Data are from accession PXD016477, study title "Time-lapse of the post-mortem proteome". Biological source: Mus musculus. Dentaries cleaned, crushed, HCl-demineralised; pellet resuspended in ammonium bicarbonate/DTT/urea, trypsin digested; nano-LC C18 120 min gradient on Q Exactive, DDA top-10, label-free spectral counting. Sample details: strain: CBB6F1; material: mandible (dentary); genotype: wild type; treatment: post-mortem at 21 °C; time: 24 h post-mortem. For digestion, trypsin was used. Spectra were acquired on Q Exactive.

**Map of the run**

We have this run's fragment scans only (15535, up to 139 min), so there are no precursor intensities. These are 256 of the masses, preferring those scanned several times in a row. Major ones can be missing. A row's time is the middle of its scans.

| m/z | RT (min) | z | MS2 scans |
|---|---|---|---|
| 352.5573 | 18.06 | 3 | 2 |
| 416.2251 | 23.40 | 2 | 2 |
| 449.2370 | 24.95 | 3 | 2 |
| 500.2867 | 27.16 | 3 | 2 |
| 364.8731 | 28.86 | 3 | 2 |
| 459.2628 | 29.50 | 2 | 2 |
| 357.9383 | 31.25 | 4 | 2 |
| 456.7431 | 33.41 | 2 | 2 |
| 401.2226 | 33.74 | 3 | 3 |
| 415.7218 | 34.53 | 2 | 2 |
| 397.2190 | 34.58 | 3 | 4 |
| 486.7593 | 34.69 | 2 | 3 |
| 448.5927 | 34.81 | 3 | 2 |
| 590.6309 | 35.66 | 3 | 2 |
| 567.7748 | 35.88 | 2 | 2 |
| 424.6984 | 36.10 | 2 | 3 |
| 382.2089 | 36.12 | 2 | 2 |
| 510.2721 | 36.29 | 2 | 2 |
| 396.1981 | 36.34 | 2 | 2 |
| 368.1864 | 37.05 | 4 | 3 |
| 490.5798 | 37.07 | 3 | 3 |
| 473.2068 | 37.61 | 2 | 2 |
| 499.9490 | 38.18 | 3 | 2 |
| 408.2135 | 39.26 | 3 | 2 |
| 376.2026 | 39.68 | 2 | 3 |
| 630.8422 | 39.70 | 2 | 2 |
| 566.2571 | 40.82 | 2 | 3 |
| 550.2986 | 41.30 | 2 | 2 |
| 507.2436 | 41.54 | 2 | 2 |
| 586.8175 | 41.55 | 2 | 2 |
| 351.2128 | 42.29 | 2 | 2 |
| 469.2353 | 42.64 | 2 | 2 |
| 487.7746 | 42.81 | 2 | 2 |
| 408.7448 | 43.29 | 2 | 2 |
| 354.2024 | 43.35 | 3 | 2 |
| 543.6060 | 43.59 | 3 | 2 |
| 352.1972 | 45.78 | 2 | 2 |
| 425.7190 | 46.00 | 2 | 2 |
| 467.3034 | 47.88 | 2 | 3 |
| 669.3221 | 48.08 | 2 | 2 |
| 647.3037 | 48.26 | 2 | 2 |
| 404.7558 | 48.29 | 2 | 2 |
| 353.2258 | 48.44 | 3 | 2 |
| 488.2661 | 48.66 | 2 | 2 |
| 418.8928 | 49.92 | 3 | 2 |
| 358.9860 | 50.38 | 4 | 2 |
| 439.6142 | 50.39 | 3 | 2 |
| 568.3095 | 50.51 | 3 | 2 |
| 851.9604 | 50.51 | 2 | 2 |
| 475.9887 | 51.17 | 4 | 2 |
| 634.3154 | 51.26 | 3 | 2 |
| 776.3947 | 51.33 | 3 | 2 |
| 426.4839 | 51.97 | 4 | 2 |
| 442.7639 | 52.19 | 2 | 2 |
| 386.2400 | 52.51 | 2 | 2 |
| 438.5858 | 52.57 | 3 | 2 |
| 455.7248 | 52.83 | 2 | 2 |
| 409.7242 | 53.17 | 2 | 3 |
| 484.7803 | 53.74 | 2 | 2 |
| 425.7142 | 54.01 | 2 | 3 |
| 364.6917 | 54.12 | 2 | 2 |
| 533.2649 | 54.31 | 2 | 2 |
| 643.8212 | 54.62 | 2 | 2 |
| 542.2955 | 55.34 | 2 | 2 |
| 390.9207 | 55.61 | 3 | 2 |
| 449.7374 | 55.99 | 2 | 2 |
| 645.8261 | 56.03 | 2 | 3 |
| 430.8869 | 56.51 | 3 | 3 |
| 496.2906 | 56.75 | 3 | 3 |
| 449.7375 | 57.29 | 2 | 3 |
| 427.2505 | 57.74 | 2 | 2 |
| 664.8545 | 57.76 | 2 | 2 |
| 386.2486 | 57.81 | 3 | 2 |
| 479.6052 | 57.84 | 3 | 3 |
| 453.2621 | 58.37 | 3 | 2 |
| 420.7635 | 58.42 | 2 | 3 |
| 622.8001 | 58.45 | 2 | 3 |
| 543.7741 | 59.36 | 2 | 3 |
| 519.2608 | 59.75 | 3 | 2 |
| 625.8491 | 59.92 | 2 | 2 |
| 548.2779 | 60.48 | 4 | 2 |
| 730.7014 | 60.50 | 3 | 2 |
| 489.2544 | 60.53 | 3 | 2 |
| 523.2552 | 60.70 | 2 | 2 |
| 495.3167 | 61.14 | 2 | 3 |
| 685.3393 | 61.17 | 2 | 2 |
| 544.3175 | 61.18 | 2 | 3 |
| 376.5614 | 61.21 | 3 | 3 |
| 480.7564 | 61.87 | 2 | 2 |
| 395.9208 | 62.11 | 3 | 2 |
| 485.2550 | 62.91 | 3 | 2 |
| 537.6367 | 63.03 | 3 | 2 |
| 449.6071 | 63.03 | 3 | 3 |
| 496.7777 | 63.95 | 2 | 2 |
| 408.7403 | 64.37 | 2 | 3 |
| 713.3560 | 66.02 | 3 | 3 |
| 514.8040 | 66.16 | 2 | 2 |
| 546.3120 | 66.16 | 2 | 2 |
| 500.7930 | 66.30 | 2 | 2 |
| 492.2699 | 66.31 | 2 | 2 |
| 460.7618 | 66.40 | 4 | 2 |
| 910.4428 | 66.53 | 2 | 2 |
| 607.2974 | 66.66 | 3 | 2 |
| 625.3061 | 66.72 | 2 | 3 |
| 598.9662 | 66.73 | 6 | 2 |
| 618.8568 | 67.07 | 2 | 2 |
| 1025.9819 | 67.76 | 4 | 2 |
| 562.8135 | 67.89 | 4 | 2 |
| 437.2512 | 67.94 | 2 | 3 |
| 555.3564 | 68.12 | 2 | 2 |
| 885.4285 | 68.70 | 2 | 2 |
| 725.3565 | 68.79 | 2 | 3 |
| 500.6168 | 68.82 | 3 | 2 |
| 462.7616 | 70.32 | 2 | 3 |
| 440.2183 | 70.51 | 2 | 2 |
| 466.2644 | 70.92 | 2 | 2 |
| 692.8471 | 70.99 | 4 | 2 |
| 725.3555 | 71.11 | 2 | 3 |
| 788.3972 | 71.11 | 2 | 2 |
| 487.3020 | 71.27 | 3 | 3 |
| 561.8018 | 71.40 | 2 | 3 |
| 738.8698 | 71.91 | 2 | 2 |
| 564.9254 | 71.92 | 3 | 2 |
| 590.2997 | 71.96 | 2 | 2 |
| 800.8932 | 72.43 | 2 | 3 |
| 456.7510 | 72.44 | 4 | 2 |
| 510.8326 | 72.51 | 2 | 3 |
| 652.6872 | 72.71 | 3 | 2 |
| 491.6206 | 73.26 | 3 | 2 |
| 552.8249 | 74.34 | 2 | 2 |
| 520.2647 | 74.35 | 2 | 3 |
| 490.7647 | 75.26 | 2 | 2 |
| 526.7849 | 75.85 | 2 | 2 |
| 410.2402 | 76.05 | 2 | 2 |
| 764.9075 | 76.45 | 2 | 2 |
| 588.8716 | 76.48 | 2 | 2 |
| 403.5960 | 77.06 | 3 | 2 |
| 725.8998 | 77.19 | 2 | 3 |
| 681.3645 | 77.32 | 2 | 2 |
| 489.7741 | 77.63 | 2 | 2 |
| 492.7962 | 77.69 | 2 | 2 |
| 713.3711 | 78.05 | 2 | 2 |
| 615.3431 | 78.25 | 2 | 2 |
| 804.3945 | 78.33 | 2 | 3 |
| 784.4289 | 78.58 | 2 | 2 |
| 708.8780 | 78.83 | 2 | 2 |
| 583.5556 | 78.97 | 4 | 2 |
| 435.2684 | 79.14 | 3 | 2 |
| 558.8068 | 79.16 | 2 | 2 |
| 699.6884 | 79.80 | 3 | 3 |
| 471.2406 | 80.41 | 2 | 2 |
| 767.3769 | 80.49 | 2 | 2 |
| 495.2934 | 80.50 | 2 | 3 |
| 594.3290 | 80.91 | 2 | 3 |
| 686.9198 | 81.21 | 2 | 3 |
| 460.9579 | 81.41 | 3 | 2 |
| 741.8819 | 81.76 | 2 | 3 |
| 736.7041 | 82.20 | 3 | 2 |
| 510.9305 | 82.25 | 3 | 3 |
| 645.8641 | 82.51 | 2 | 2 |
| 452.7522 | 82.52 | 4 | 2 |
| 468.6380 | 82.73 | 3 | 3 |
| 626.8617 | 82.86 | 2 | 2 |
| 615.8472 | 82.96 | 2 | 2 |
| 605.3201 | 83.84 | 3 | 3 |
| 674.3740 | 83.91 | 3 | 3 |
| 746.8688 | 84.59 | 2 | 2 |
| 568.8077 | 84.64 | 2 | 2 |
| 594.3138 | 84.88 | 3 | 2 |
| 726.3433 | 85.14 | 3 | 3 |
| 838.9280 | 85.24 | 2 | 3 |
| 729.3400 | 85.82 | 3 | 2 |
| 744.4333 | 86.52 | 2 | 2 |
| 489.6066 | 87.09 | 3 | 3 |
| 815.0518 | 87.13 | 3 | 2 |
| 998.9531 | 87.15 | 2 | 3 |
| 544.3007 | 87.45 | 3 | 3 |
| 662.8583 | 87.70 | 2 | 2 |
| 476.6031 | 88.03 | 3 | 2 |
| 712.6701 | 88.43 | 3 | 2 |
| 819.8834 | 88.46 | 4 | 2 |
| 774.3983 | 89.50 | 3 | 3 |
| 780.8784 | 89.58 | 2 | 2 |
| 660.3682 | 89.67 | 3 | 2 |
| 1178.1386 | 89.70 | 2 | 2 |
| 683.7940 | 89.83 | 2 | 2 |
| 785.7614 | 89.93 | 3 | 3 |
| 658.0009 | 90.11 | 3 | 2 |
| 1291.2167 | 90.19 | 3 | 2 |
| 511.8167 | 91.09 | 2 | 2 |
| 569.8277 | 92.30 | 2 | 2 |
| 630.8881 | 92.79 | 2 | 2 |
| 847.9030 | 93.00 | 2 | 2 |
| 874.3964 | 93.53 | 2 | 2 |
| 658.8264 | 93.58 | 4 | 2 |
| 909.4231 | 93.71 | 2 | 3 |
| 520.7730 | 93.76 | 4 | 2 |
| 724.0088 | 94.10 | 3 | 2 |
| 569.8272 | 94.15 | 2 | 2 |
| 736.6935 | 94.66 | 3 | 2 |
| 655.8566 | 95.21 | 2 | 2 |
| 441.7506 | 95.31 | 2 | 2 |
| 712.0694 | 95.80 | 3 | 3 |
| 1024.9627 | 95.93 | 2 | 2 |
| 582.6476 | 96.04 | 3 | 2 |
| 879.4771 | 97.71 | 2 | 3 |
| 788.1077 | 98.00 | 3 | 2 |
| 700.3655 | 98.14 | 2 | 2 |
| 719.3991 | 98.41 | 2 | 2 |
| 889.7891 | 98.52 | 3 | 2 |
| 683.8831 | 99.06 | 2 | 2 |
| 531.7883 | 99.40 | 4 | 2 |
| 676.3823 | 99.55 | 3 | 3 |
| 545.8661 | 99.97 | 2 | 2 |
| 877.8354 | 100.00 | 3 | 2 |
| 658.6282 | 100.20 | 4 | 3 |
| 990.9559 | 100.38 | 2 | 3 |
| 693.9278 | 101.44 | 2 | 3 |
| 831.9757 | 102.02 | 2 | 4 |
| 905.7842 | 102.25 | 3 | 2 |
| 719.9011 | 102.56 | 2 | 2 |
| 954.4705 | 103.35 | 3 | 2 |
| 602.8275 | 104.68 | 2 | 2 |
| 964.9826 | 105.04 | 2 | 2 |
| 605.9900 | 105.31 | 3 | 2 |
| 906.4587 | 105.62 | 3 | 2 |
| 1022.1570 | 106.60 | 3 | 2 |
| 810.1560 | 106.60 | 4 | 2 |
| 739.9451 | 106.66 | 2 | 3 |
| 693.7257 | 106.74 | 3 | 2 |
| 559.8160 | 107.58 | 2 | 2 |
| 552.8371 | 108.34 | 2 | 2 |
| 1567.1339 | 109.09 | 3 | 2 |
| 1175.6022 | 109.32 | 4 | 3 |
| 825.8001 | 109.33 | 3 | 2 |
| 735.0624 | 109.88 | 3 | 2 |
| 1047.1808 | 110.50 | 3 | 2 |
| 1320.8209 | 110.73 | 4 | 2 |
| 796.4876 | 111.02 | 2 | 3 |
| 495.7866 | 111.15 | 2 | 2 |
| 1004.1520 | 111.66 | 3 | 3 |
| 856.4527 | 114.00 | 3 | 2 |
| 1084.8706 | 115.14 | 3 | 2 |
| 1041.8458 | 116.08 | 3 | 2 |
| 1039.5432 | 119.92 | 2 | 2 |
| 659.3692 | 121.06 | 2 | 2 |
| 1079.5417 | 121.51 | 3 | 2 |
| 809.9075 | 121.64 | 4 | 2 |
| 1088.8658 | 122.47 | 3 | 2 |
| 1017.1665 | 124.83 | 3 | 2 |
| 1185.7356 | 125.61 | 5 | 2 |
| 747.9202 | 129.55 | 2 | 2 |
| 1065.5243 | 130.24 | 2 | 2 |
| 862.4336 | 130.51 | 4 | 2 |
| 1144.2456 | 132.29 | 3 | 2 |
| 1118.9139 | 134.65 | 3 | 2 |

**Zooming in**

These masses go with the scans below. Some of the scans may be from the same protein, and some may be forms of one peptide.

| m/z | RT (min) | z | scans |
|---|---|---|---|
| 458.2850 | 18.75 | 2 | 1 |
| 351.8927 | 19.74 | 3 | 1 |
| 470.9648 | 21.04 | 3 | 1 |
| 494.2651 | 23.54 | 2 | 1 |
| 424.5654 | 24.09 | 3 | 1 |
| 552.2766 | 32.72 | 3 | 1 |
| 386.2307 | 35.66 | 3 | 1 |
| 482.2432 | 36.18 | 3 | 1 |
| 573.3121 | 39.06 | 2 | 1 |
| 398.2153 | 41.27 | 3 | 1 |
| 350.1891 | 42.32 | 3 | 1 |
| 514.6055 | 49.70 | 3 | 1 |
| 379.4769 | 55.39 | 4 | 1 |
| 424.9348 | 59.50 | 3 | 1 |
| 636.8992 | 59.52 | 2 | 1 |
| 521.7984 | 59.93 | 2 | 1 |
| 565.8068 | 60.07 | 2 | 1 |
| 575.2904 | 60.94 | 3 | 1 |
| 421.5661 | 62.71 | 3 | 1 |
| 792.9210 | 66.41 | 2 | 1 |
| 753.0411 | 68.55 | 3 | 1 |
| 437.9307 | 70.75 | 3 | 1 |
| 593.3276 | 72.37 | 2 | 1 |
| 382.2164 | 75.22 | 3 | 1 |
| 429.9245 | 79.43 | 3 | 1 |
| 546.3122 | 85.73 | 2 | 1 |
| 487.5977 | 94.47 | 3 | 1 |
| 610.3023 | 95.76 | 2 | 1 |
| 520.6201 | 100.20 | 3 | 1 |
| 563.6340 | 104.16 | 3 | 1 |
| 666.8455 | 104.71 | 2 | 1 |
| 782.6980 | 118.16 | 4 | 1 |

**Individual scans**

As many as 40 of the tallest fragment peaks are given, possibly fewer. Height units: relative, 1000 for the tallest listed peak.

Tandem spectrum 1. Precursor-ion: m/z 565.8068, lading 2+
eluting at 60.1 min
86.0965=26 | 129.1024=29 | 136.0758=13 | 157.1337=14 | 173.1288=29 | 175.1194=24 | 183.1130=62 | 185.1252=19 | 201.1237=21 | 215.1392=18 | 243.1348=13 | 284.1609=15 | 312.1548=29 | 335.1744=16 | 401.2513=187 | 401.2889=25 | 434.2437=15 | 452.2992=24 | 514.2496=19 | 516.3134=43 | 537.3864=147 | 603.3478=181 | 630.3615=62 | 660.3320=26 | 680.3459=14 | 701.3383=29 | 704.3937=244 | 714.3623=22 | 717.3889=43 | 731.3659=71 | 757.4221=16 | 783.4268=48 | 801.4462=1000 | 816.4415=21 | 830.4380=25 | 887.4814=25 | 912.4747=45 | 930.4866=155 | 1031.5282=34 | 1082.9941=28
Peptide: VTEPTSDILR
Certainty: 99%
Annotation: 86.10 [immonium L/I] | 173.13 [a2] | 175.12 [y1] | 183.11 [b2-H2O] | 201.12 [b2] | 312.15 [b3-H2O] | 401.29 [y3] | 514.25 [int. PTSDI] | 516.31 [y4] | 603.35 [y5] | 704.39 [y6] | 783.43 [y7-H2O] | 801.45 [y7] | 912.47 [y8-H2O] | 930.49 [y8] | 1031.53 [y9]

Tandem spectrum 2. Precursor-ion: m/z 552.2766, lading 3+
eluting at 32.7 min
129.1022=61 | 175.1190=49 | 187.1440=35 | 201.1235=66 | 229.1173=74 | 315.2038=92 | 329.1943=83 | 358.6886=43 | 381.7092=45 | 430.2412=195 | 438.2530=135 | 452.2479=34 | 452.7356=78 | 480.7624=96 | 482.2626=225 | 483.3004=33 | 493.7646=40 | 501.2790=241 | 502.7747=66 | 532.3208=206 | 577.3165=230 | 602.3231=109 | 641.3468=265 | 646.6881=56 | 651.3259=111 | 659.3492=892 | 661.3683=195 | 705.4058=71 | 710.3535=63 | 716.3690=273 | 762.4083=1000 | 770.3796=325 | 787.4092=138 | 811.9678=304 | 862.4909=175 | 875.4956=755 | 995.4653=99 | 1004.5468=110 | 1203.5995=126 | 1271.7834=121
Peptide: EKHSLDASQGTATGPR
Certainty: 99%
Annotation: 175.12 [y1] | 329.19 [y3] | 430.24 [y4] | 501.28 [y5] | 577.32 [b5-H2O] | 602.32 [y6] | 659.35 [y7] | 710.35 [b6] | 770.38 [y8-NH3] | 787.41 [y8]

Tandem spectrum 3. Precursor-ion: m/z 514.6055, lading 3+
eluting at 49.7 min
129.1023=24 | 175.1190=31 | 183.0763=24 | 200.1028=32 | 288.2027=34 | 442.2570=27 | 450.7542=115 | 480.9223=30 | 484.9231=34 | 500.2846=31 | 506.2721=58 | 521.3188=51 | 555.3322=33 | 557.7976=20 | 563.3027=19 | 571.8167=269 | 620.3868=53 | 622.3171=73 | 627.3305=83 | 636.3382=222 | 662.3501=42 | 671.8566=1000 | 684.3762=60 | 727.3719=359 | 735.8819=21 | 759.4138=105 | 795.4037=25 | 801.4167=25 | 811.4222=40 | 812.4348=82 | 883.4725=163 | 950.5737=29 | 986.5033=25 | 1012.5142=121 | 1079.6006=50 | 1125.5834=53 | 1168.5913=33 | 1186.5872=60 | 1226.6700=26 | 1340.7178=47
Peptide: AQAELEAQELQRR
Certainty: 99%
Annotation: 175.12 [y1] | 183.08 [b2-NH3] | 200.10 [b2] | 450.75 [y7^2+] | 506.27 [y8-H2O^2+] | 555.33 [y4-NH3] | 563.30 [y9-NH3^2+] | 571.82 [y9^2+] | 627.33 [y10-H2O^2+] | 636.34 [y10^2+] | 671.86 [y11^2+] | 684.38 [y5-NH3] | 727.37 [y12-NH3^2+] | 735.88 [y12^2+] | 812.43 [y6-NH3] | 883.47 [y7-NH3] | 1012.51 [y8-NH3]

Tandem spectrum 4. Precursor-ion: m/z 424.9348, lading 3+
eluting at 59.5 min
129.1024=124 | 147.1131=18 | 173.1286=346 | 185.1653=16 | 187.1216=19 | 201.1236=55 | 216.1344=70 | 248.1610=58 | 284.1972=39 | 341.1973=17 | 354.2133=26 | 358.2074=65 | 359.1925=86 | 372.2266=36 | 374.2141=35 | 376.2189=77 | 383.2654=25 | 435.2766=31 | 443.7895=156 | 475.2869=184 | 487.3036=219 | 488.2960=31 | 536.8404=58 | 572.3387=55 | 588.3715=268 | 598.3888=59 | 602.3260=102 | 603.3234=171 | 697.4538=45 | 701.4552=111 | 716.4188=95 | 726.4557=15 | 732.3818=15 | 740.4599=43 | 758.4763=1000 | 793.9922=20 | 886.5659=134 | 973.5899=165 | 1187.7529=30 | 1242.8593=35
Peptide: SLVSKGILVQTK
Certainty: 99%
Annotation: 129.10 [y1-H2O] | 147.11 [y1] | 173.13 [a2] | 201.12 [b2] | 216.13 [int. SK] | 248.16 [y2] | 284.20 [int. GIL] | 358.21 [y3-H2O] | 359.19 [y3-NH3] | 372.23 [int. VSKG] | 376.22 [y3] | 383.27 [int. GILV] | 435.28 [y8-NH3^2+] | 443.79 [y8^2+] | 475.29 [y4] | 487.30 [y9^2+] | 536.84 [y10^2+] | 572.34 [b6] | 588.37 [y5] | 701.46 [y6] | 740.46 [y7-H2O] | 758.48 [y7] | 886.57 [y8]

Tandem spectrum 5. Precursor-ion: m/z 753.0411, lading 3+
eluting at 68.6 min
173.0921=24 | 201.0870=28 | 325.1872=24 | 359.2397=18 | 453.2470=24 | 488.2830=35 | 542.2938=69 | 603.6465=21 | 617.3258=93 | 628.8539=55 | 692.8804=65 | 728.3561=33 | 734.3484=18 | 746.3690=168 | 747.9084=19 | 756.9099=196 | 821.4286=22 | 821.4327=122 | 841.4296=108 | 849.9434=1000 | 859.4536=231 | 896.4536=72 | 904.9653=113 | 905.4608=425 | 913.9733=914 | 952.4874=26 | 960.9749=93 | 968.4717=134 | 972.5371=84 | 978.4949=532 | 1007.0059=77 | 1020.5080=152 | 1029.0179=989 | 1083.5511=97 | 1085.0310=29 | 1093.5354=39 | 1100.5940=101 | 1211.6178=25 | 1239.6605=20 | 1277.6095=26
Peptide: AETEQGEQQRQLLEEELAR
Certainty: 99%
Annotation: 173.09 [a2] | 201.09 [b2] | 359.24 [y3] | 488.28 [y4] | 542.29 [y9-NH3^2+] | 617.33 [y5] | 628.85 [y10^2+] | 692.88 [y11^2+] | 728.36 [y6-H2O] | 746.37 [y6] | 747.91 [y12-H2O^2+] | 756.91 [y12^2+] | 821.43 [y13^2+] | 849.94 [y14^2+] | 859.45 [y7] | 904.97 [y15-H2O^2+] | 905.46 [y15-NH3^2+] | 913.97 [y15^2+] | 972.54 [y8] | 978.49 [y16^2+] | 1020.51 [y17-NH3^2+] | 1029.02 [y17^2+] | 1085.03 [y18-NH3^2+] | 1093.54 [y18^2+] | 1100.59 [y9] | 1239.66 [y10-NH3]

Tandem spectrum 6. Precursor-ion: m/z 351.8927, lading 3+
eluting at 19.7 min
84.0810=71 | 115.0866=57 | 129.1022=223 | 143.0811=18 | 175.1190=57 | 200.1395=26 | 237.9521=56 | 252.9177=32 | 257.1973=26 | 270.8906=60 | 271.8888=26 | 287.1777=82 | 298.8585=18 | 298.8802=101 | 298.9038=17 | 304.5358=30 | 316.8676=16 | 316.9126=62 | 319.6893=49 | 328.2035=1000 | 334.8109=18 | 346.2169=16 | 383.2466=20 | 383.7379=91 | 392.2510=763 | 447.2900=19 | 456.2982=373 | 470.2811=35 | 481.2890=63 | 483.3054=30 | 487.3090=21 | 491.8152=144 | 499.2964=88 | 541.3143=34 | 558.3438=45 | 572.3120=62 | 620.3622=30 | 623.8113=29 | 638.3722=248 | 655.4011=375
Peptide: AAKKPAGVRR
Certainty: 99%
Annotation: 84.08 [immonium K-NH3] | 115.09 [a2] | 143.08 [b2] | 175.12 [y1] | 200.14 [b4^2+] | 257.20 [int. KK] | 304.54 [y8^3+] | 319.69 [y6-NH3^2+] | 328.20 [y6^2+] | 346.22 [precursor-NH3^3+] | 383.74 [y7-NH3^2+] | 392.25 [y7^2+] | 456.30 [y8^2+] | 470.28 [y4-NH3] | 481.29 [int. PAGVR] | 483.31 [y9-NH3^2+] | 487.31 [y4] | 491.82 [y9^2+] | 558.34 [y5] | 638.37 [y6-NH3] | 655.40 [y6]

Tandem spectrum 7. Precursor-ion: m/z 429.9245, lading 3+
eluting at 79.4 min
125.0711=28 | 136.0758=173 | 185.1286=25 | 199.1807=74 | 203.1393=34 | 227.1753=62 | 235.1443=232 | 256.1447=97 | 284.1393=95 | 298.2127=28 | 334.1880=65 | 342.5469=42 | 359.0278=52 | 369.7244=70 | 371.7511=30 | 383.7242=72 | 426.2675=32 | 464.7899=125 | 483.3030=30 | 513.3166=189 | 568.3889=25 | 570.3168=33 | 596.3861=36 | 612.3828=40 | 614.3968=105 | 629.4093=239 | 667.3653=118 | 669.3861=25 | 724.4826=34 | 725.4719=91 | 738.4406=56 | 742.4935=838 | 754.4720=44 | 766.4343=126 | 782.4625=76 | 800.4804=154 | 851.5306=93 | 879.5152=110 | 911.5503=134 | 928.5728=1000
Peptide: YVPWINRVIK
Certainty: 90%
Annotation: 136.08 [immonium Y] | 235.14 [a2] | 256.14 [int. PW-CO] | 284.14 [int. PW] | 342.55 [y8^3+] | 371.75 [y6^2+] | 464.79 [y7^2+] | 483.30 [int. INRV] | 513.32 [y8^2+] | 570.32 [int. WINR] | 612.38 [y5-NH3] | 629.41 [y5] | 667.37 [int. PWINR] | 725.47 [y6-NH3] | 742.49 [y6] | 766.43 [int. PWINRV] | 911.55 [y7-NH3] | 928.57 [y7]

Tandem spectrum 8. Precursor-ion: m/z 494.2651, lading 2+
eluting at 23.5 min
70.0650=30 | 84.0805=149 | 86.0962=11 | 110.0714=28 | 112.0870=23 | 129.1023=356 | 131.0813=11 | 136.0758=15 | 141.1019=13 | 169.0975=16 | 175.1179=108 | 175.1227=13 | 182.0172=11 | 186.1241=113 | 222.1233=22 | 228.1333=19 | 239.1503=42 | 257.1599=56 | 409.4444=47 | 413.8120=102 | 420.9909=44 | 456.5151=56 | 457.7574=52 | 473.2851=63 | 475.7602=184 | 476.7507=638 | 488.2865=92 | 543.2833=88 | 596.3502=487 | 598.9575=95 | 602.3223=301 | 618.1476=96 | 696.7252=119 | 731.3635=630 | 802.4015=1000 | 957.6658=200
Peptide: GKAEEQAVR
Certainty: 98%
Annotation: 84.08 [immonium K-NH3] | 112.09 [immonium R-NH3] | 169.10 [b2-NH3] | 175.12 [y1] | 186.12 [b2] | 239.15 [b3-H2O] | 257.16 [b3] | 473.29 [y4] | 602.32 [y5] | 731.36 [y6] | 802.40 [y7]

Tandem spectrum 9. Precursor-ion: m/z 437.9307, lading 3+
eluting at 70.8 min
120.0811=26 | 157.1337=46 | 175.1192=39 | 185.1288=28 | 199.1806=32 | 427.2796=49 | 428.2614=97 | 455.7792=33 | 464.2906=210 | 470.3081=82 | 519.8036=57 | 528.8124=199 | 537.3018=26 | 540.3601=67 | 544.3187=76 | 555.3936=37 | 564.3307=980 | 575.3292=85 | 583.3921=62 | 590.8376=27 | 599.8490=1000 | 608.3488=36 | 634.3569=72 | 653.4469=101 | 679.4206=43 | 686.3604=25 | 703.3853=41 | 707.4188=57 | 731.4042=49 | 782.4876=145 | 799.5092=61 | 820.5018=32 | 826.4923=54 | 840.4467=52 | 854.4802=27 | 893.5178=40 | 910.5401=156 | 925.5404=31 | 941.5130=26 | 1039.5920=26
Peptide: LAAEQELIRLR
Certainty: 99%
Annotation: 157.13 [a2] | 175.12 [y1] | 185.13 [b2] | 427.28 [y3-NH3] | 455.78 [y7-NH3^2+] | 464.29 [y7^2+] | 519.80 [y8-H2O^2+] | 528.81 [y8^2+] | 540.36 [y4-NH3] | 564.33 [y9^2+] | 599.85 [y10^2+] | 653.45 [y5-NH3] | 782.49 [y6-NH3] | 799.51 [y6] | 910.54 [y7-NH3] | 1039.59 [y8-NH3]

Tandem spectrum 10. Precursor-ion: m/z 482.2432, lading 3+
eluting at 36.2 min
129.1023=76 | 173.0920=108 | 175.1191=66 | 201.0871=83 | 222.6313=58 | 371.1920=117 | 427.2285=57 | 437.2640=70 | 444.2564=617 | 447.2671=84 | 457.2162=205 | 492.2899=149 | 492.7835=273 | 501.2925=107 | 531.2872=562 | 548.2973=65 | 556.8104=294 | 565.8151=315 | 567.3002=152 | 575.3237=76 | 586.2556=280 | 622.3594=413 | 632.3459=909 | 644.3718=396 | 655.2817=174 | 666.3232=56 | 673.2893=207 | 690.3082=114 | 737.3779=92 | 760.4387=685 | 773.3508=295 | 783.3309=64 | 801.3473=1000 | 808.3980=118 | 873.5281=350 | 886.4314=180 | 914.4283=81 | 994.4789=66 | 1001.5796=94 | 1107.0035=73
Peptide: ARNDESQLSPATR
Certainty: 99%
Annotation: 173.09 [int. AT] | 175.12 [y1] | 222.63 [y4^2+] | 427.23 [y4-NH3] | 444.26 [y4] | 457.22 [b4] | 531.29 [y5] | 586.26 [b5] | 644.37 [y6] | 655.28 [b6-H2O] | 673.29 [b6] | 773.35 [a7] | 783.33 [b7-H2O] | 801.35 [b7] | 886.43 [a8] | 914.43 [b8]

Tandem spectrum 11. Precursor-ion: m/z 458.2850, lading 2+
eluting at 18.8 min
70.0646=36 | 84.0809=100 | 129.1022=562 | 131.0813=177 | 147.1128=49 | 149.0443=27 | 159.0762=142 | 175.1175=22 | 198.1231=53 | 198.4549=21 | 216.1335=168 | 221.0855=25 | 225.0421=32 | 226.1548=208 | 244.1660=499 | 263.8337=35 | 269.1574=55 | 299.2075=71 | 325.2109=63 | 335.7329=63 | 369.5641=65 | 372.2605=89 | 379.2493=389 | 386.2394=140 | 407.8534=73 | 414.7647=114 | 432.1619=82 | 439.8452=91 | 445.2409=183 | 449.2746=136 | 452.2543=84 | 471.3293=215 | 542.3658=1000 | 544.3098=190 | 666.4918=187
Peptide: SASKAVKPK
Certainty: 99%
Annotation: 70.06 [immonium P] | 84.08 [immonium K-NH3] | 129.10 [y1-H2O] | 131.08 [a2] | 147.11 [y1] | 159.08 [b2] | 198.12 [int. SK-H2O] | 216.13 [int. SK] | 226.15 [y2-H2O] | 244.17 [y2] | 299.21 [int. KAV] | 335.73 [y6^2+] | 372.26 [y3] | 379.25 [y7^2+] | 386.24 [int. SKAV] | 414.76 [y8^2+] | 445.24 [b5] | 449.27 [precursor-H2O^2+] | 471.33 [y4] | 542.37 [y5] | 544.31 [b6]

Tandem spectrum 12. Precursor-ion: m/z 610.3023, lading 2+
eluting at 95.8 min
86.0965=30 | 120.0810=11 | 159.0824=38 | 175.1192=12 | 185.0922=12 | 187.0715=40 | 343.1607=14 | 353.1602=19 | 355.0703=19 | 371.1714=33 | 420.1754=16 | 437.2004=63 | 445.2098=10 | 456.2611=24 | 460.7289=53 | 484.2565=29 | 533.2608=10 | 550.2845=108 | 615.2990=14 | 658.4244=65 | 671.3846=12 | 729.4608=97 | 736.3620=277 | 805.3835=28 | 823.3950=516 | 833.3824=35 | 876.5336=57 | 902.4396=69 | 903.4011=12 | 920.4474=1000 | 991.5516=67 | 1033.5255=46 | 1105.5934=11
Peptide: GELPSWIMMR
Certainty: 99%
Annotation: 86.10 [immonium L/I] | 175.12 [y1] | 185.09 [int. PS] | 187.07 [b2] | 353.16 [int. PSW-H2O] | 371.17 [int. PSW] | 420.18 [y3-NH3] | 437.20 [y3] | 460.73 [y7^2+] | 484.26 [int. LPSW] | 533.26 [y4-NH3] | 550.28 [y4] | 615.30 [int. PSWIM] | 736.36 [y5] | 805.38 [y6-H2O] | 823.40 [y6] | 902.44 [y7-H2O] | 920.45 [y7] | 1033.53 [y8]

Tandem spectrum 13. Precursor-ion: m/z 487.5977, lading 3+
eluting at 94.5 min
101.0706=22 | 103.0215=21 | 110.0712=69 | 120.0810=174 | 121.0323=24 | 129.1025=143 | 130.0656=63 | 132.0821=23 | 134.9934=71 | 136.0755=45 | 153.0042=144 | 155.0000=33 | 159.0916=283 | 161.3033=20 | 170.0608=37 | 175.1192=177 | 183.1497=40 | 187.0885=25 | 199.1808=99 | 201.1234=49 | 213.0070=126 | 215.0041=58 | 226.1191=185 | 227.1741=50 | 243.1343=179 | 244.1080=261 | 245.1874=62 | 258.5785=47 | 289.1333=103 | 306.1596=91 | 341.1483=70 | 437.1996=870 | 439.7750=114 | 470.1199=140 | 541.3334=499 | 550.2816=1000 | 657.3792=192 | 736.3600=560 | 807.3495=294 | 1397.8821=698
Relative to scan 12, this peptide measures about 241.18 Da heavier. Shared peaks include that scan's y1, y3, y4 and y5.
Peptide: KLGELPSWIMMR
Certainty: 99%
Annotation: 159.09 [immonium W] | 175.12 [y1] | 243.13 [int. EL] | 289.13 [y2-NH3] | 306.16 [y2] | 437.20 [y3] | 541.33 [b5] | 550.28 [y4] | 736.36 [y5]

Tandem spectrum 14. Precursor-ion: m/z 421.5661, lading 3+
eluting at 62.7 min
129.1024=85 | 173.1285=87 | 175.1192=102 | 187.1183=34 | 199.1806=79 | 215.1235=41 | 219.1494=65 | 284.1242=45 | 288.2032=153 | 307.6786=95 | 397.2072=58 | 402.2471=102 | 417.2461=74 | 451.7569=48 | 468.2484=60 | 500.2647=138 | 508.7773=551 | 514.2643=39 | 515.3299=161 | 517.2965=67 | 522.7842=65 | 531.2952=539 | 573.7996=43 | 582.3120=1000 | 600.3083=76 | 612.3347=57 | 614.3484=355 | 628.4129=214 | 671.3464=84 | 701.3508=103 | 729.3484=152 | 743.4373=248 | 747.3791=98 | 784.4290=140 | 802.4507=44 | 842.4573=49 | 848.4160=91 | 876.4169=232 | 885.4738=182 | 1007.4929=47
Peptide: VFNTLRDELR
Certainty: 99%
Annotation: 175.12 [y1] | 219.15 [a2] | 288.20 [y2] | 417.25 [y3] | 451.76 [y7^2+] | 500.26 [y8-NH3^2+] | 508.78 [y8^2+] | 514.26 [y4-H2O] | 573.80 [y9-NH3^2+] | 582.31 [y9^2+] | 671.35 [y5-NH3] | 784.43 [y6-NH3] | 885.47 [y7-NH3]

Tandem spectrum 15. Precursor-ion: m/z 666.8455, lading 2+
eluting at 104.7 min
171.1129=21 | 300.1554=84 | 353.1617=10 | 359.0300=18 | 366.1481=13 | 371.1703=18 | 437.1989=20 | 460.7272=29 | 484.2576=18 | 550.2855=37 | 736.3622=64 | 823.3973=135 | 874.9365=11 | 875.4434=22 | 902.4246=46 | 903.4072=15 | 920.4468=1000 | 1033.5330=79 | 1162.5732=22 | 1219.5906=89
Against scan 12, this peptide measures about 113.09 Da heavier. Recurring here: that scan's y3, y4, y5, y6, y7, y7^2+ and y8. Moved by the same mass: that scan's b2 to 300.16 (b3 here).
Peptide: LGELPSWIMMR
Certainty: 99%
Annotation: 171.11 [b2] | 300.16 [b3] | 353.16 [int. PSW-H2O] | 371.17 [int. PSW] | 437.20 [y3] | 460.73 [y7^2+] | 484.26 [int. LPSW] | 550.29 [y4] | 736.36 [y5] | 823.40 [y6] | 920.45 [y7] | 1033.53 [y8] | 1162.57 [y9] | 1219.59 [y10]

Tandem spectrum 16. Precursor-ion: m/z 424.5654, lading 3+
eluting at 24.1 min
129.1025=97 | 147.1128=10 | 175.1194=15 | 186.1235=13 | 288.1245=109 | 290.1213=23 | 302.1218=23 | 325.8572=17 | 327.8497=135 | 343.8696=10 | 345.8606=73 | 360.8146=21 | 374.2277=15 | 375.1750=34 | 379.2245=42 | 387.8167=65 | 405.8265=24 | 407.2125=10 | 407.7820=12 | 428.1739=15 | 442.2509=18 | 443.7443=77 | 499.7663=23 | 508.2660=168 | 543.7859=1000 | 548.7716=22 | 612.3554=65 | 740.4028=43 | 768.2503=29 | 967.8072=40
Peptide: GKAEEQAVRQR
Certainty: 98%
Annotation: 175.12 [y1] | 186.12 [b2] | 379.22 [y6^2+] | 407.21 [b8^2+] | 442.25 [y3-NH3] | 443.74 [y7^2+] | 508.27 [y8^2+] | 543.79 [y9^2+] | 612.36 [y5-NH3]

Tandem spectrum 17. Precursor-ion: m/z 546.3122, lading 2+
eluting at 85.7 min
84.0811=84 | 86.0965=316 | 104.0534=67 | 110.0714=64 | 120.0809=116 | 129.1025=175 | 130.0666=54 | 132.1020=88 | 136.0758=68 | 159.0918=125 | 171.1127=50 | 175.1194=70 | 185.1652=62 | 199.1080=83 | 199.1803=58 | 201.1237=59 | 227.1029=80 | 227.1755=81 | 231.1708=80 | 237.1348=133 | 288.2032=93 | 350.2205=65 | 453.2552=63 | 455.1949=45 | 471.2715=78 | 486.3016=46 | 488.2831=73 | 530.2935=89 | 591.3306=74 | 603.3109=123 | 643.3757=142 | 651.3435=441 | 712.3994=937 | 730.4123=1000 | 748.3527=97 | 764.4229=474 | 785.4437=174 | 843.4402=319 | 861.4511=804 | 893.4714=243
Peptide: KGSISGISMVL
Certainty: 99%
Annotation: 84.08 [immonium K-NH3] | 86.10 [immonium L/I] | 104.05 [immonium M] | 132.10 [y1] | 171.11 [int. GI] | 201.12 [int. SI] | 231.17 [y2] | 530.29 [b6] | 643.38 [b7] | 712.40 [b8-H2O] | 730.41 [b8] | 843.44 [b9-H2O] | 861.45 [b9]

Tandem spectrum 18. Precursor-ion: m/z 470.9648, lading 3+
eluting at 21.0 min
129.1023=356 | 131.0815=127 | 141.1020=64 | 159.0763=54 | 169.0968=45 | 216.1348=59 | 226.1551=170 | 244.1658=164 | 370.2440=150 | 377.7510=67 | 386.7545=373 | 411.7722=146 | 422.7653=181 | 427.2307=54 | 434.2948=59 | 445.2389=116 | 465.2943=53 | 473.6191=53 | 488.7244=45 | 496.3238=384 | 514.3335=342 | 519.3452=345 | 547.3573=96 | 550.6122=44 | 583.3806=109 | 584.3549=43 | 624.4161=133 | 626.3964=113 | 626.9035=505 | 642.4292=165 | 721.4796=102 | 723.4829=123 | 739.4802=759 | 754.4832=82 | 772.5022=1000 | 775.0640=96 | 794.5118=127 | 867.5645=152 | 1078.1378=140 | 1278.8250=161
Compared with scan 11, the neutral mass is about 495.32 Da heavier. The peaks in common include scan 11's b2, b5 and y2. Moved by the same mass, divided by the ion's charge: scan 11's y1 to 642.43 (y6 here), y3 to 867.56 (y8 here), y7^2+ to 626.90 (y12^2+ here).
Peptide: SASKAVKPKAAKPK
Certainty: 99%
Annotation: 129.10 [y1-H2O] | 131.08 [a2] | 159.08 [b2] | 216.13 [int. SK] | 226.16 [y2-H2O] | 244.17 [y2] | 370.24 [y7^2+] | 427.23 [b5-H2O] | 434.29 [y8^2+] | 445.24 [b5] | 465.29 [precursor-NH3^3+] | 496.32 [int. PKAAK] | 514.33 [y5] | 519.35 [y10^2+] | 584.35 [b12^2+] | 626.90 [y12^2+] | 642.43 [y6] | 739.48 [y7] | 867.56 [y8]

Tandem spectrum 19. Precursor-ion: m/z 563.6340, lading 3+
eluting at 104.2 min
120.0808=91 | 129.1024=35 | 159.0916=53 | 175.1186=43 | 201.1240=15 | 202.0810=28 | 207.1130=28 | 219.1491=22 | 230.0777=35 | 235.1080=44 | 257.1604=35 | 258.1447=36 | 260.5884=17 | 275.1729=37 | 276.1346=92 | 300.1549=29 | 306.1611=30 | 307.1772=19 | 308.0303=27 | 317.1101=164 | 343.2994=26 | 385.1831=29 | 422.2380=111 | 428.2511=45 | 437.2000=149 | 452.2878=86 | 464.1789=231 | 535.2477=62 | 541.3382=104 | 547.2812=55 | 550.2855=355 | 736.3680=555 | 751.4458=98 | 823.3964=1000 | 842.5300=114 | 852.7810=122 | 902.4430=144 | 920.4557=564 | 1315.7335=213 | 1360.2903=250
Relative to scan 13, the neutral mass is about 228.11 Da heavier. Recurring here: scan 13's y1, y2, y3, y4 and y5.
Peptide: EVKLGELPSWIMMR
Certainty: 99%
Annotation: 159.09 [immonium W] | 175.12 [y1] | 201.12 [a2] | 300.15 [int. LGE] | 306.16 [y2] | 428.25 [int. KLGE] | 437.20 [y3] | 452.29 [b4-H2O] | 550.29 [y4] | 736.37 [y5] | 751.45 [b7-H2O] | 823.40 [y6] | 902.44 [y7-H2O] | 920.46 [y7]

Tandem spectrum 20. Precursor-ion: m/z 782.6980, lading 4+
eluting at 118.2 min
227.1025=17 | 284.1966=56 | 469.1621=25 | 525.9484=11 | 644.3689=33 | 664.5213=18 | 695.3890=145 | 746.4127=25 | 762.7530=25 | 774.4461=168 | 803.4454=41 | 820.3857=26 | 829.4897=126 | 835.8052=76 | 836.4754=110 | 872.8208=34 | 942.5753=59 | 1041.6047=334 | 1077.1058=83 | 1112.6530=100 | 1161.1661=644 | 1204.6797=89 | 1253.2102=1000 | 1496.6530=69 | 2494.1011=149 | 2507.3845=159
Peptide: VLALPEPSPAAPTLRSELELTLGKLEQVR
Certainty: 90%
Annotation: 227.10 [int. PE] | 284.20 [b3] | 644.37 [y5] | 774.45 [y21^3+] | 803.45 [y22^3+] | 829.49 [y7] | 835.81 [y23^3+] | 942.58 [y8] | 1041.60 [y18^2+] | 1077.11 [y19^2+] | 1161.17 [y21^2+] | 1204.68 [y22^2+] | 1253.21 [y23^2+]

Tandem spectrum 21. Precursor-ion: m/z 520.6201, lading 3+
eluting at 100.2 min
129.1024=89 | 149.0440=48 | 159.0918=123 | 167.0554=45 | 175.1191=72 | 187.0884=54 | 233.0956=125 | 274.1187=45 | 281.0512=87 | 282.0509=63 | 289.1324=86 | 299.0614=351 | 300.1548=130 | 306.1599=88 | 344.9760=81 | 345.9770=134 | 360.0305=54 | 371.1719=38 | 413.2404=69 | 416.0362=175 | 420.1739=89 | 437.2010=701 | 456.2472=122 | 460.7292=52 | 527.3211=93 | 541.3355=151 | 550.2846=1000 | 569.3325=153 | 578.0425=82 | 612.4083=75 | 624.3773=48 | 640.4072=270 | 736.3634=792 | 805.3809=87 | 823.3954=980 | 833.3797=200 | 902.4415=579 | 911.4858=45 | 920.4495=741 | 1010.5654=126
Against scan 13, this peptide measures about 99.07 Da heavier. Recurring here: that scan's y1, y2, y3, y4 and y5. Moved by the same mass: scan 13's b5 to 640.41 (b6 here).
Peptide: VKLGELPSWIMMR
Certainty: 99%
Annotation: 159.09 [immonium W] | 175.12 [y1] | 274.12 [int. SW] | 289.13 [y2-NH3] | 300.15 [int. LGE] | 306.16 [y2] | 371.17 [int. PSW] | 413.24 [int. LGEL] | 420.17 [y3-NH3] | 437.20 [y3] | 460.73 [y7^2+] | 527.32 [b5] | 550.28 [y4] | 612.41 [a6] | 640.41 [b6] | 736.36 [y5] | 805.38 [y6-H2O] | 823.40 [y6] | 902.44 [y7-H2O] | 920.45 [y7] | 1010.57 [b9]

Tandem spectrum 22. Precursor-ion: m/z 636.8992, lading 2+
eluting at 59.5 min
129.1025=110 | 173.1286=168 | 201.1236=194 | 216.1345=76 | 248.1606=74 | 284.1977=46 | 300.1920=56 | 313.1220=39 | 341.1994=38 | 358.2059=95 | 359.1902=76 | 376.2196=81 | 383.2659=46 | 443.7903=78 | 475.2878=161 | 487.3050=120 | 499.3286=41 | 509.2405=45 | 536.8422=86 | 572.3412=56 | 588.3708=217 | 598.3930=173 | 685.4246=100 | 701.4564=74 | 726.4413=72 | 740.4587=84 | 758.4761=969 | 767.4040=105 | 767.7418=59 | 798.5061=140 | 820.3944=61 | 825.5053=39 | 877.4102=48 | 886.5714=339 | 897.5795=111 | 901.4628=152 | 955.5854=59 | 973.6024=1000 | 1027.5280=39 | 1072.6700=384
The same neutral mass as scan 4, in a different charge state and at about the same time. Shared peaks include scan 4's y4, y5, y6, y7, y8, y8^2+, y9^2+ and y10^2+.
Peptide: SLVSKGILVQTK
Certainty: 99%
Annotation: 129.10 [y1-H2O] | 173.13 [a2] | 201.12 [b2] | 216.13 [int. SK] | 248.16 [y2] | 284.20 [int. GIL] | 300.19 [b3] | 358.21 [y3-H2O] | 359.19 [y3-NH3] | 376.22 [y3] | 383.27 [int. GILV] | 443.79 [y8^2+] | 475.29 [y4] | 487.31 [y9^2+] | 536.84 [y10^2+] | 572.34 [b6] | 588.37 [y5] | 685.42 [b7] | 701.46 [y6] | 758.48 [y7] | 798.51 [b8] | 886.57 [y8] | 897.58 [b9] | 955.59 [y9-H2O] | 973.60 [y9] | 1072.67 [y10]

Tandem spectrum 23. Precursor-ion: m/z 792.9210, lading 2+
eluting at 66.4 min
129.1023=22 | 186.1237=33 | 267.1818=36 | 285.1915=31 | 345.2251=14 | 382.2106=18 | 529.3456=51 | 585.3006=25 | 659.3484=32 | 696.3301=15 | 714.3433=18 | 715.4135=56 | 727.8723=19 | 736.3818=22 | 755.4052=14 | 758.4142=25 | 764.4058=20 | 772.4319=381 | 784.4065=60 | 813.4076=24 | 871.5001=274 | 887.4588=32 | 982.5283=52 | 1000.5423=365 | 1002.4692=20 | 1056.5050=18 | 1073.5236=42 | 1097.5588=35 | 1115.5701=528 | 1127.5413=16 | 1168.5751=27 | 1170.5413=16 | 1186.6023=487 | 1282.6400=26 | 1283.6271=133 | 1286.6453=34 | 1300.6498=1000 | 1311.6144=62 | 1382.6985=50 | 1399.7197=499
Peptide: AKAQAELEAQELQR
Certainty: 25%
Other candidates: something else (75%)
Annotation: 382.21 [b4-NH3] | 585.30 [b11^2+] | 784.41 [precursor-NH3^2+] | 1097.56 [y9-H2O] | 1115.57 [y9] | 1168.58 [y10-H2O] | 1186.60 [y10] | 1282.64 [b12]

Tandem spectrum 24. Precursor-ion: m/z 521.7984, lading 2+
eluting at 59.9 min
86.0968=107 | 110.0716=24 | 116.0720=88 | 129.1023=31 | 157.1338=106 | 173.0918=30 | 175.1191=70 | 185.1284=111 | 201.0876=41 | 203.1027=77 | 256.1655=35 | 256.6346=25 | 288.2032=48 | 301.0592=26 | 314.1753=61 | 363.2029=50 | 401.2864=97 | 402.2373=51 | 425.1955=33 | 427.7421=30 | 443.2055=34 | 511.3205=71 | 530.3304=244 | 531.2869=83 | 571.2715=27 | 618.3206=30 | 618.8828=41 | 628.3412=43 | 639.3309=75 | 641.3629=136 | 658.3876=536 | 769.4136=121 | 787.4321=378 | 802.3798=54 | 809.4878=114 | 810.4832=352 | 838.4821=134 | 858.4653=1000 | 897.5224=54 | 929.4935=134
Compared with scan 9, this peptide measures about 269.19 Da lighter. Recurring here: that scan's b2 and y1. Shifted by that mass: that scan's y6 to 530.33 (y4 here).
Peptide: LAAEQELIR
Certainty: 99%
Annotation: 86.10 [immonium L/I] | 157.13 [a2] | 173.09 [int. AE-CO] | 175.12 [y1] | 185.13 [b2] | 201.09 [int. AE] | 256.17 [b3] | 288.20 [y2] | 401.29 [y3] | 530.33 [y4] | 641.36 [y5-NH3] | 658.39 [y5] | 769.41 [y6-H2O] | 787.43 [y6] | 858.47 [y7]

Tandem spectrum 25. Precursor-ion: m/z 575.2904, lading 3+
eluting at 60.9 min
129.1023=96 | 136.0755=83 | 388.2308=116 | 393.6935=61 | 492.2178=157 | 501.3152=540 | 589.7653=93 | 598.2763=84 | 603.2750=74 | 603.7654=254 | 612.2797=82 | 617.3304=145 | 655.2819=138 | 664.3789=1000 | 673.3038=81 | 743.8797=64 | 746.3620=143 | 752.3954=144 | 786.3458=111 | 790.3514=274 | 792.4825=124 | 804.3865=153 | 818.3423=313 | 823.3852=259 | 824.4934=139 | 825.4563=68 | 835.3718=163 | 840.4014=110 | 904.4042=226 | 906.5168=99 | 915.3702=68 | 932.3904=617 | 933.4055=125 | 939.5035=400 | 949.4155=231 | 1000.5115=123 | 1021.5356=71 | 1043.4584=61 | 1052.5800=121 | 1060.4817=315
Peptide: GYDRYYNKYINVR
Certainty: 99%
Annotation: 136.08 [immonium Y] | 388.23 [y3] | 492.22 [b4] | 501.32 [y4] | 603.28 [b9-H2O^2+] | 603.77 [b9-NH3^2+] | 612.28 [b9^2+] | 655.28 [b5] | 664.38 [y5] | 743.88 [y11-NH3^2+] | 752.40 [y11^2+] | 790.35 [a6] | 792.48 [y6] | 818.34 [b6] | 906.52 [y7] | 915.37 [b7-NH3] | 932.39 [b7] | 1043.46 [b8-NH3] | 1060.48 [b8]

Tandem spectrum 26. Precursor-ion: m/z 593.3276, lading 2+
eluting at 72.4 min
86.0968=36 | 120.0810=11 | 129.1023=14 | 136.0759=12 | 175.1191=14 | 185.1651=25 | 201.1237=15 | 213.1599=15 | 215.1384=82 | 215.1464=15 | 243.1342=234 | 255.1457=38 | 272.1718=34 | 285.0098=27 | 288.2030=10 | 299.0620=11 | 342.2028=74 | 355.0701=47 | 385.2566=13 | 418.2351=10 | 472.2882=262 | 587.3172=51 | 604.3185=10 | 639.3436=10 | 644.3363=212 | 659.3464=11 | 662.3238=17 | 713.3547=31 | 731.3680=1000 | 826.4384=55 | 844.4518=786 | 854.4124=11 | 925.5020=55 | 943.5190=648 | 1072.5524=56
Peptide: LEVLSGDSLPR
Certainty: 99%
Annotation: 86.10 [immonium L/I] | 175.12 [y1] | 185.17 [int. VL-CO] | 201.12 [int. LS] | 213.16 [int. VL] | 215.14 [a2] | 243.13 [b2] | 255.15 [y2-NH3] | 272.17 [y2] | 342.20 [b3] | 385.26 [y3] | 472.29 [y4] | 587.32 [y5] | 644.34 [y6] | 713.35 [y7-H2O] | 731.37 [y7] | 826.44 [y8-H2O] | 844.45 [y8] | 925.50 [y9-H2O] | 943.52 [y9]

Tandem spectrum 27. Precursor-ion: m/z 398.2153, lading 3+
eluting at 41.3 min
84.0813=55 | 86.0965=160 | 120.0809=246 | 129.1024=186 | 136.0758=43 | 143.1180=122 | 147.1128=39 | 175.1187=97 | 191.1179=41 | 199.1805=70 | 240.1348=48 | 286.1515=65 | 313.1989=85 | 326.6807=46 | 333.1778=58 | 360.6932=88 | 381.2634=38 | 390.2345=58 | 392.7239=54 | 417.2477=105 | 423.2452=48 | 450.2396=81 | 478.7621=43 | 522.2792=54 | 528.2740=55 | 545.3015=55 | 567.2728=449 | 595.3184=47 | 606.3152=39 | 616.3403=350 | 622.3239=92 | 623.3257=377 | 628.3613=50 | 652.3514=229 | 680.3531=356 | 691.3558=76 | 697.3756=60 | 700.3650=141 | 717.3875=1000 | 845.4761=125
Peptide: FAEKTAQLER
Certainty: 99%
Annotation: 84.08 [immonium K-NH3] | 86.10 [immonium L/I] | 120.08 [immonium F] | 175.12 [y1] | 191.12 [a2] | 286.15 [y2-H2O] | 417.25 [y3] | 423.25 [y7^2+] | 478.76 [y8-H2O^2+] | 528.27 [y4-NH3] | 545.30 [y4] | 616.34 [y5] | 700.37 [y6-NH3] | 717.39 [y6] | 845.48 [y7]

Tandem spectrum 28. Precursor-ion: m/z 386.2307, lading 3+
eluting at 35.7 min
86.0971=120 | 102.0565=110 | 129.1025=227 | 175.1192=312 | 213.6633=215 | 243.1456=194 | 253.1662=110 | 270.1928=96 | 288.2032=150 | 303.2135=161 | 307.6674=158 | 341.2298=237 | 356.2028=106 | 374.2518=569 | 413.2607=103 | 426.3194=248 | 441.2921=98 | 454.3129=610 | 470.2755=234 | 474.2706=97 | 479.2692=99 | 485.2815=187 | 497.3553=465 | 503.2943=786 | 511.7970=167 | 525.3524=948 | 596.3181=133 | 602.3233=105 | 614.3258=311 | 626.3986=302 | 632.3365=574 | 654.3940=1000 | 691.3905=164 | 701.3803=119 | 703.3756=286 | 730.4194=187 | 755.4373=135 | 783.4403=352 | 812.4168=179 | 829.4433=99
Peptide: LRALAEEAKR
Certainty: 99%
Annotation: 86.10 [immonium L/I] | 102.06 [immonium E] | 175.12 [y1] | 243.15 [y4-H2O^2+] | 253.17 [b2-NH3] | 270.19 [b2] | 303.21 [y2] | 307.67 [y5-H2O^2+] | 341.23 [b3] | 374.25 [y3] | 426.32 [a4] | 454.31 [b4] | 485.28 [y4-H2O] | 497.36 [a5] | 503.29 [y4] | 525.35 [b5] | 614.33 [y5-H2O] | 626.40 [a6] | 632.34 [y5] | 654.39 [b6] | 703.38 [y6] | 755.44 [a7] | 783.44 [b7]

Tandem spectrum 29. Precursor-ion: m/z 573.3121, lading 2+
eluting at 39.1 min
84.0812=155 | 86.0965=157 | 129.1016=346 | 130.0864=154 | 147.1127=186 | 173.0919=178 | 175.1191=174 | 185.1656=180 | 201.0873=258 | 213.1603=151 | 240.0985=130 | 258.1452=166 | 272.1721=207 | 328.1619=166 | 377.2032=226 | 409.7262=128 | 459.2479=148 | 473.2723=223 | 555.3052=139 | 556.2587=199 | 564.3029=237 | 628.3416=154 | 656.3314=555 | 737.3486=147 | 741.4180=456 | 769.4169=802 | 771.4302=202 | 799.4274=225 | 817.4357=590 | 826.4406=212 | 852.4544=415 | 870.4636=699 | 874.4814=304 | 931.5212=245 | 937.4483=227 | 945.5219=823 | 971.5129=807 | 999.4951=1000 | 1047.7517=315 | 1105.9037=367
Peptide: AEAERVLTEK
Certainty: 75%
Other candidates: something else (25%)
Annotation: 84.08 [immonium K-NH3] | 86.10 [immonium L/I] | 129.10 [y1-H2O] | 130.09 [y1-NH3] | 147.11 [y1] | 173.09 [a2] | 185.17 [int. VL-CO] | 201.09 [b2] | 213.16 [int. VL] | 258.15 [y2-H2O] | 377.20 [y3] | 473.27 [y8^2+] | 564.30 [precursor-H2O^2+] | 628.34 [a6] | 656.33 [b6] | 741.42 [a7] | 769.42 [b7] | 852.45 [b8-H2O] | 870.46 [b8] | 945.52 [y8] | 971.51 [a9] | 999.50 [b9]

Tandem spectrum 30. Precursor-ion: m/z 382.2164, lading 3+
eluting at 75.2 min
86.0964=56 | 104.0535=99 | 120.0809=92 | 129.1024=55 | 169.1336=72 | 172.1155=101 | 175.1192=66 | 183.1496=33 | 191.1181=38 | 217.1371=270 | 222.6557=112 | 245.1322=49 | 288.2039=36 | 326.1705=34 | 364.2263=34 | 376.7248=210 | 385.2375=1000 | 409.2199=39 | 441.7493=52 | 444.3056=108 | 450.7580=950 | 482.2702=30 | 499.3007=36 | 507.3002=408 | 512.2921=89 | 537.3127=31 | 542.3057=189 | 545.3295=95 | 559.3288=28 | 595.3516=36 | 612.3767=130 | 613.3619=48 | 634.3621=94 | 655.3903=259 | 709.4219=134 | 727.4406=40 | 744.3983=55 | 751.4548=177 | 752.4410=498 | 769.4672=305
Peptide: MLMPLDRLR
Certainty: 99%
Annotation: 86.10 [immonium L/I] | 104.05 [immonium M] | 175.12 [y1] | 217.14 [a2] | 222.66 [y3^2+] | 245.13 [b2] | 288.20 [y2] | 326.17 [int. PLD] | 376.72 [y6-NH3^2+] | 385.24 [y6^2+] | 441.75 [y7-H2O^2+] | 444.31 [y3] | 450.76 [y7^2+] | 482.27 [int. PLDR] | 507.30 [y8^2+] | 542.31 [y4-NH3] | 559.33 [y4] | 655.39 [y5-NH3] | 751.45 [y6-H2O] | 752.44 [y6-NH3] | 769.47 [y6]

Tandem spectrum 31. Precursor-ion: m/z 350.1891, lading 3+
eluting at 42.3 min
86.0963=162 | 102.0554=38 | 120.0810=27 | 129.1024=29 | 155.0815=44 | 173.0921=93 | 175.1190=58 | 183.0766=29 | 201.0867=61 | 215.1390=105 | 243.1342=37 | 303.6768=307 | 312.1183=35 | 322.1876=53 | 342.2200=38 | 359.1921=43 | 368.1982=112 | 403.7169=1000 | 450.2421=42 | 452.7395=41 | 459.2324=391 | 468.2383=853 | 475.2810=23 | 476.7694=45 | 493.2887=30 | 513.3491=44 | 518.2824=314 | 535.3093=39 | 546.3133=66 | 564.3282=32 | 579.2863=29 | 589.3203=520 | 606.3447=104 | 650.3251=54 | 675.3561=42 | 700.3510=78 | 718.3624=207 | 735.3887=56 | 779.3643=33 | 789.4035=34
Peptide: LEAEAGRFR
Certainty: 99%
Annotation: 86.10 [immonium L/I] | 102.06 [immonium E] | 120.08 [immonium F] | 173.09 [int. EA-CO] | 175.12 [y1] | 183.08 [int. EA-H2O] | 201.09 [int. EA] | 215.14 [a2] | 243.13 [b2] | 303.68 [y5^2+] | 322.19 [y2] | 359.19 [y6-H2O^2+] | 368.20 [y6^2+] | 403.72 [y7^2+] | 459.23 [y8-H2O^2+] | 468.24 [y8^2+] | 518.28 [y4-NH3] | 535.31 [y4] | 589.32 [y5-NH3] | 606.34 [y5] | 718.36 [y6-NH3] | 735.39 [y6] | 789.40 [y7-NH3]

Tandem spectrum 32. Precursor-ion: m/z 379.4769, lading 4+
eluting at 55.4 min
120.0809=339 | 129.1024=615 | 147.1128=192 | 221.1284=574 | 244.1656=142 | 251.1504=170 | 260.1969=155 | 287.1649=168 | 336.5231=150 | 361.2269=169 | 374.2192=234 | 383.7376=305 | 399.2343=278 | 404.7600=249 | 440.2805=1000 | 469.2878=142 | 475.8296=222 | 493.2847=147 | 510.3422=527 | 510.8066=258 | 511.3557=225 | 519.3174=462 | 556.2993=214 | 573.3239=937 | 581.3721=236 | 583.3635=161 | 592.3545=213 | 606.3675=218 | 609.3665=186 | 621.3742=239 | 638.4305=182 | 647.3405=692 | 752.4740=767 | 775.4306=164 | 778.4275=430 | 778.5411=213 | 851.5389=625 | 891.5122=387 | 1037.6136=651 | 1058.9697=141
Peptide: TFTKWVNKHLIK
Certainty: 99%
Annotation: 120.08 [immonium F] | 129.10 [y1-H2O] | 147.11 [y1] | 221.13 [a2] | 260.20 [y2] | 493.28 [int. NKHL] | 510.34 [y4] | 510.81 [y8-NH3^2+] | 519.32 [y8^2+] | 583.36 [y9^2+] | 638.43 [y5] | 752.47 [y6] | 851.54 [y7] | 1037.61 [y8]

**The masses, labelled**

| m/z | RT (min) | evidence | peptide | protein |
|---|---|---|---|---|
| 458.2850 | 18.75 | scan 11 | SASKAVKPK | H1-2 |
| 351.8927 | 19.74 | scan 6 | AAKKPAGVRR | H1-2 |
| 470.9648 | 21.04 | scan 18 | SASKAVKPKAAKPK | H1-2 |
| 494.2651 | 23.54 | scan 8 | GKAEEQAVR | Plec |
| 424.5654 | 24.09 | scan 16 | GKAEEQAVRQR | Plec |
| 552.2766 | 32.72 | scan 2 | EKHSLDASQGTATGPR | Pdhx |
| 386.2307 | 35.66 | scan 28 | LRALAEEAKR | Plec |
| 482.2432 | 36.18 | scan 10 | ARNDESQLSPATR | Plec |
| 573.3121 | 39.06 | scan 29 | AEAERVLTEK (uncertain) | Plec, if the peptide is right |
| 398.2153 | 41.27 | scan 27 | FAEKTAQLER | Plec |
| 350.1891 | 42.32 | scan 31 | LEAEAGRFR | Plec |
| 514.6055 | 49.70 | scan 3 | AQAELEAQELQRR | Plec |
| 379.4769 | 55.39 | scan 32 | TFTKWVNKHLIK | Plec |
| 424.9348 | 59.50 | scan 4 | SLVSKGILVQTK | H1-2 |
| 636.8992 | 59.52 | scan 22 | SLVSKGILVQTK | H1-2 |
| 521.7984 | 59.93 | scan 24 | LAAEQELIR | Plec |
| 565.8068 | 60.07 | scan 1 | VTEPTSDILR | Mcpt4 |
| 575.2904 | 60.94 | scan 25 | GYDRYYNKYINVR | Atp5mf |
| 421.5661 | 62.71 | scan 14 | VFNTLRDELR | Plec |
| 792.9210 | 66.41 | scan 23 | AKAQAELEAQELQR (only a guess) | Plec, if the peptide is right |
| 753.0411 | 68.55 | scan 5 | AETEQGEQQRQLLEEELAR | Plec |
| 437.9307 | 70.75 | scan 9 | LAAEQELIRLR | Plec |
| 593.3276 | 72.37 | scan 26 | LEVLSGDSLPR | Plec |
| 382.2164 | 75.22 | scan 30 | MLMPLDRLR | Plec |
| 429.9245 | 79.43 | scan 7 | YVPWINRVIK | Mcpt4 |
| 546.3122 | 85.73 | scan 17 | KGSISGISMVL | Atp5mf |
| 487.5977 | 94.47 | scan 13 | KLGELPSWIMMR | Atp5mf |
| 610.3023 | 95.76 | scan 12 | GELPSWIMMR | Atp5mf |
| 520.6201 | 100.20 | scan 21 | VKLGELPSWIMMR | Atp5mf |
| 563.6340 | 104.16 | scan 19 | EVKLGELPSWIMMR | Atp5mf |
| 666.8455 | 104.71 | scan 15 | LGELPSWIMMR | Atp5mf |
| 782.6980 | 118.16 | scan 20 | VLALPEPSPAAPTLRSELELTLGKLEQVR | Plec |

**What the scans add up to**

- Scans 1 and 7: 2 peptides of Mast cell protease 4 (Mcpt4, Q3UN88). These scans cover residues 153-162 and 235-244 of its 246 residues.
- Scans 3, 5, 8, 9, 10, 14, 16, 20, 24, 26, 27, 28, 30, 31 and 32: 15 peptides of Plectin (Plec, Q9QXS1). These scans cover residues 5-13, 190-201, 228-238, 720-732, 1195-1223, 1290-1299, 1529-1541, 1730-1739, 1822-1832, 1854-1883, 1934-1942 and 1951-1960 of its 4691 residues. Scans 23 and 29 may belong here too.
- Scans 4, 6, 11, 18 and 22: 4 peptides of Histone H1.2 (H1-2, P15864). These scans cover residues 24-33, 86-97 and 187-200 of its 212 residues.
- Scans 12, 13, 15, 17, 19, 21 and 25: 7 peptides of ATP synthase F(0) complex subunit f, mitochondrial (Atp5mf, P56135). These scans cover residues 14-27 and 41-64 of its 88 residues.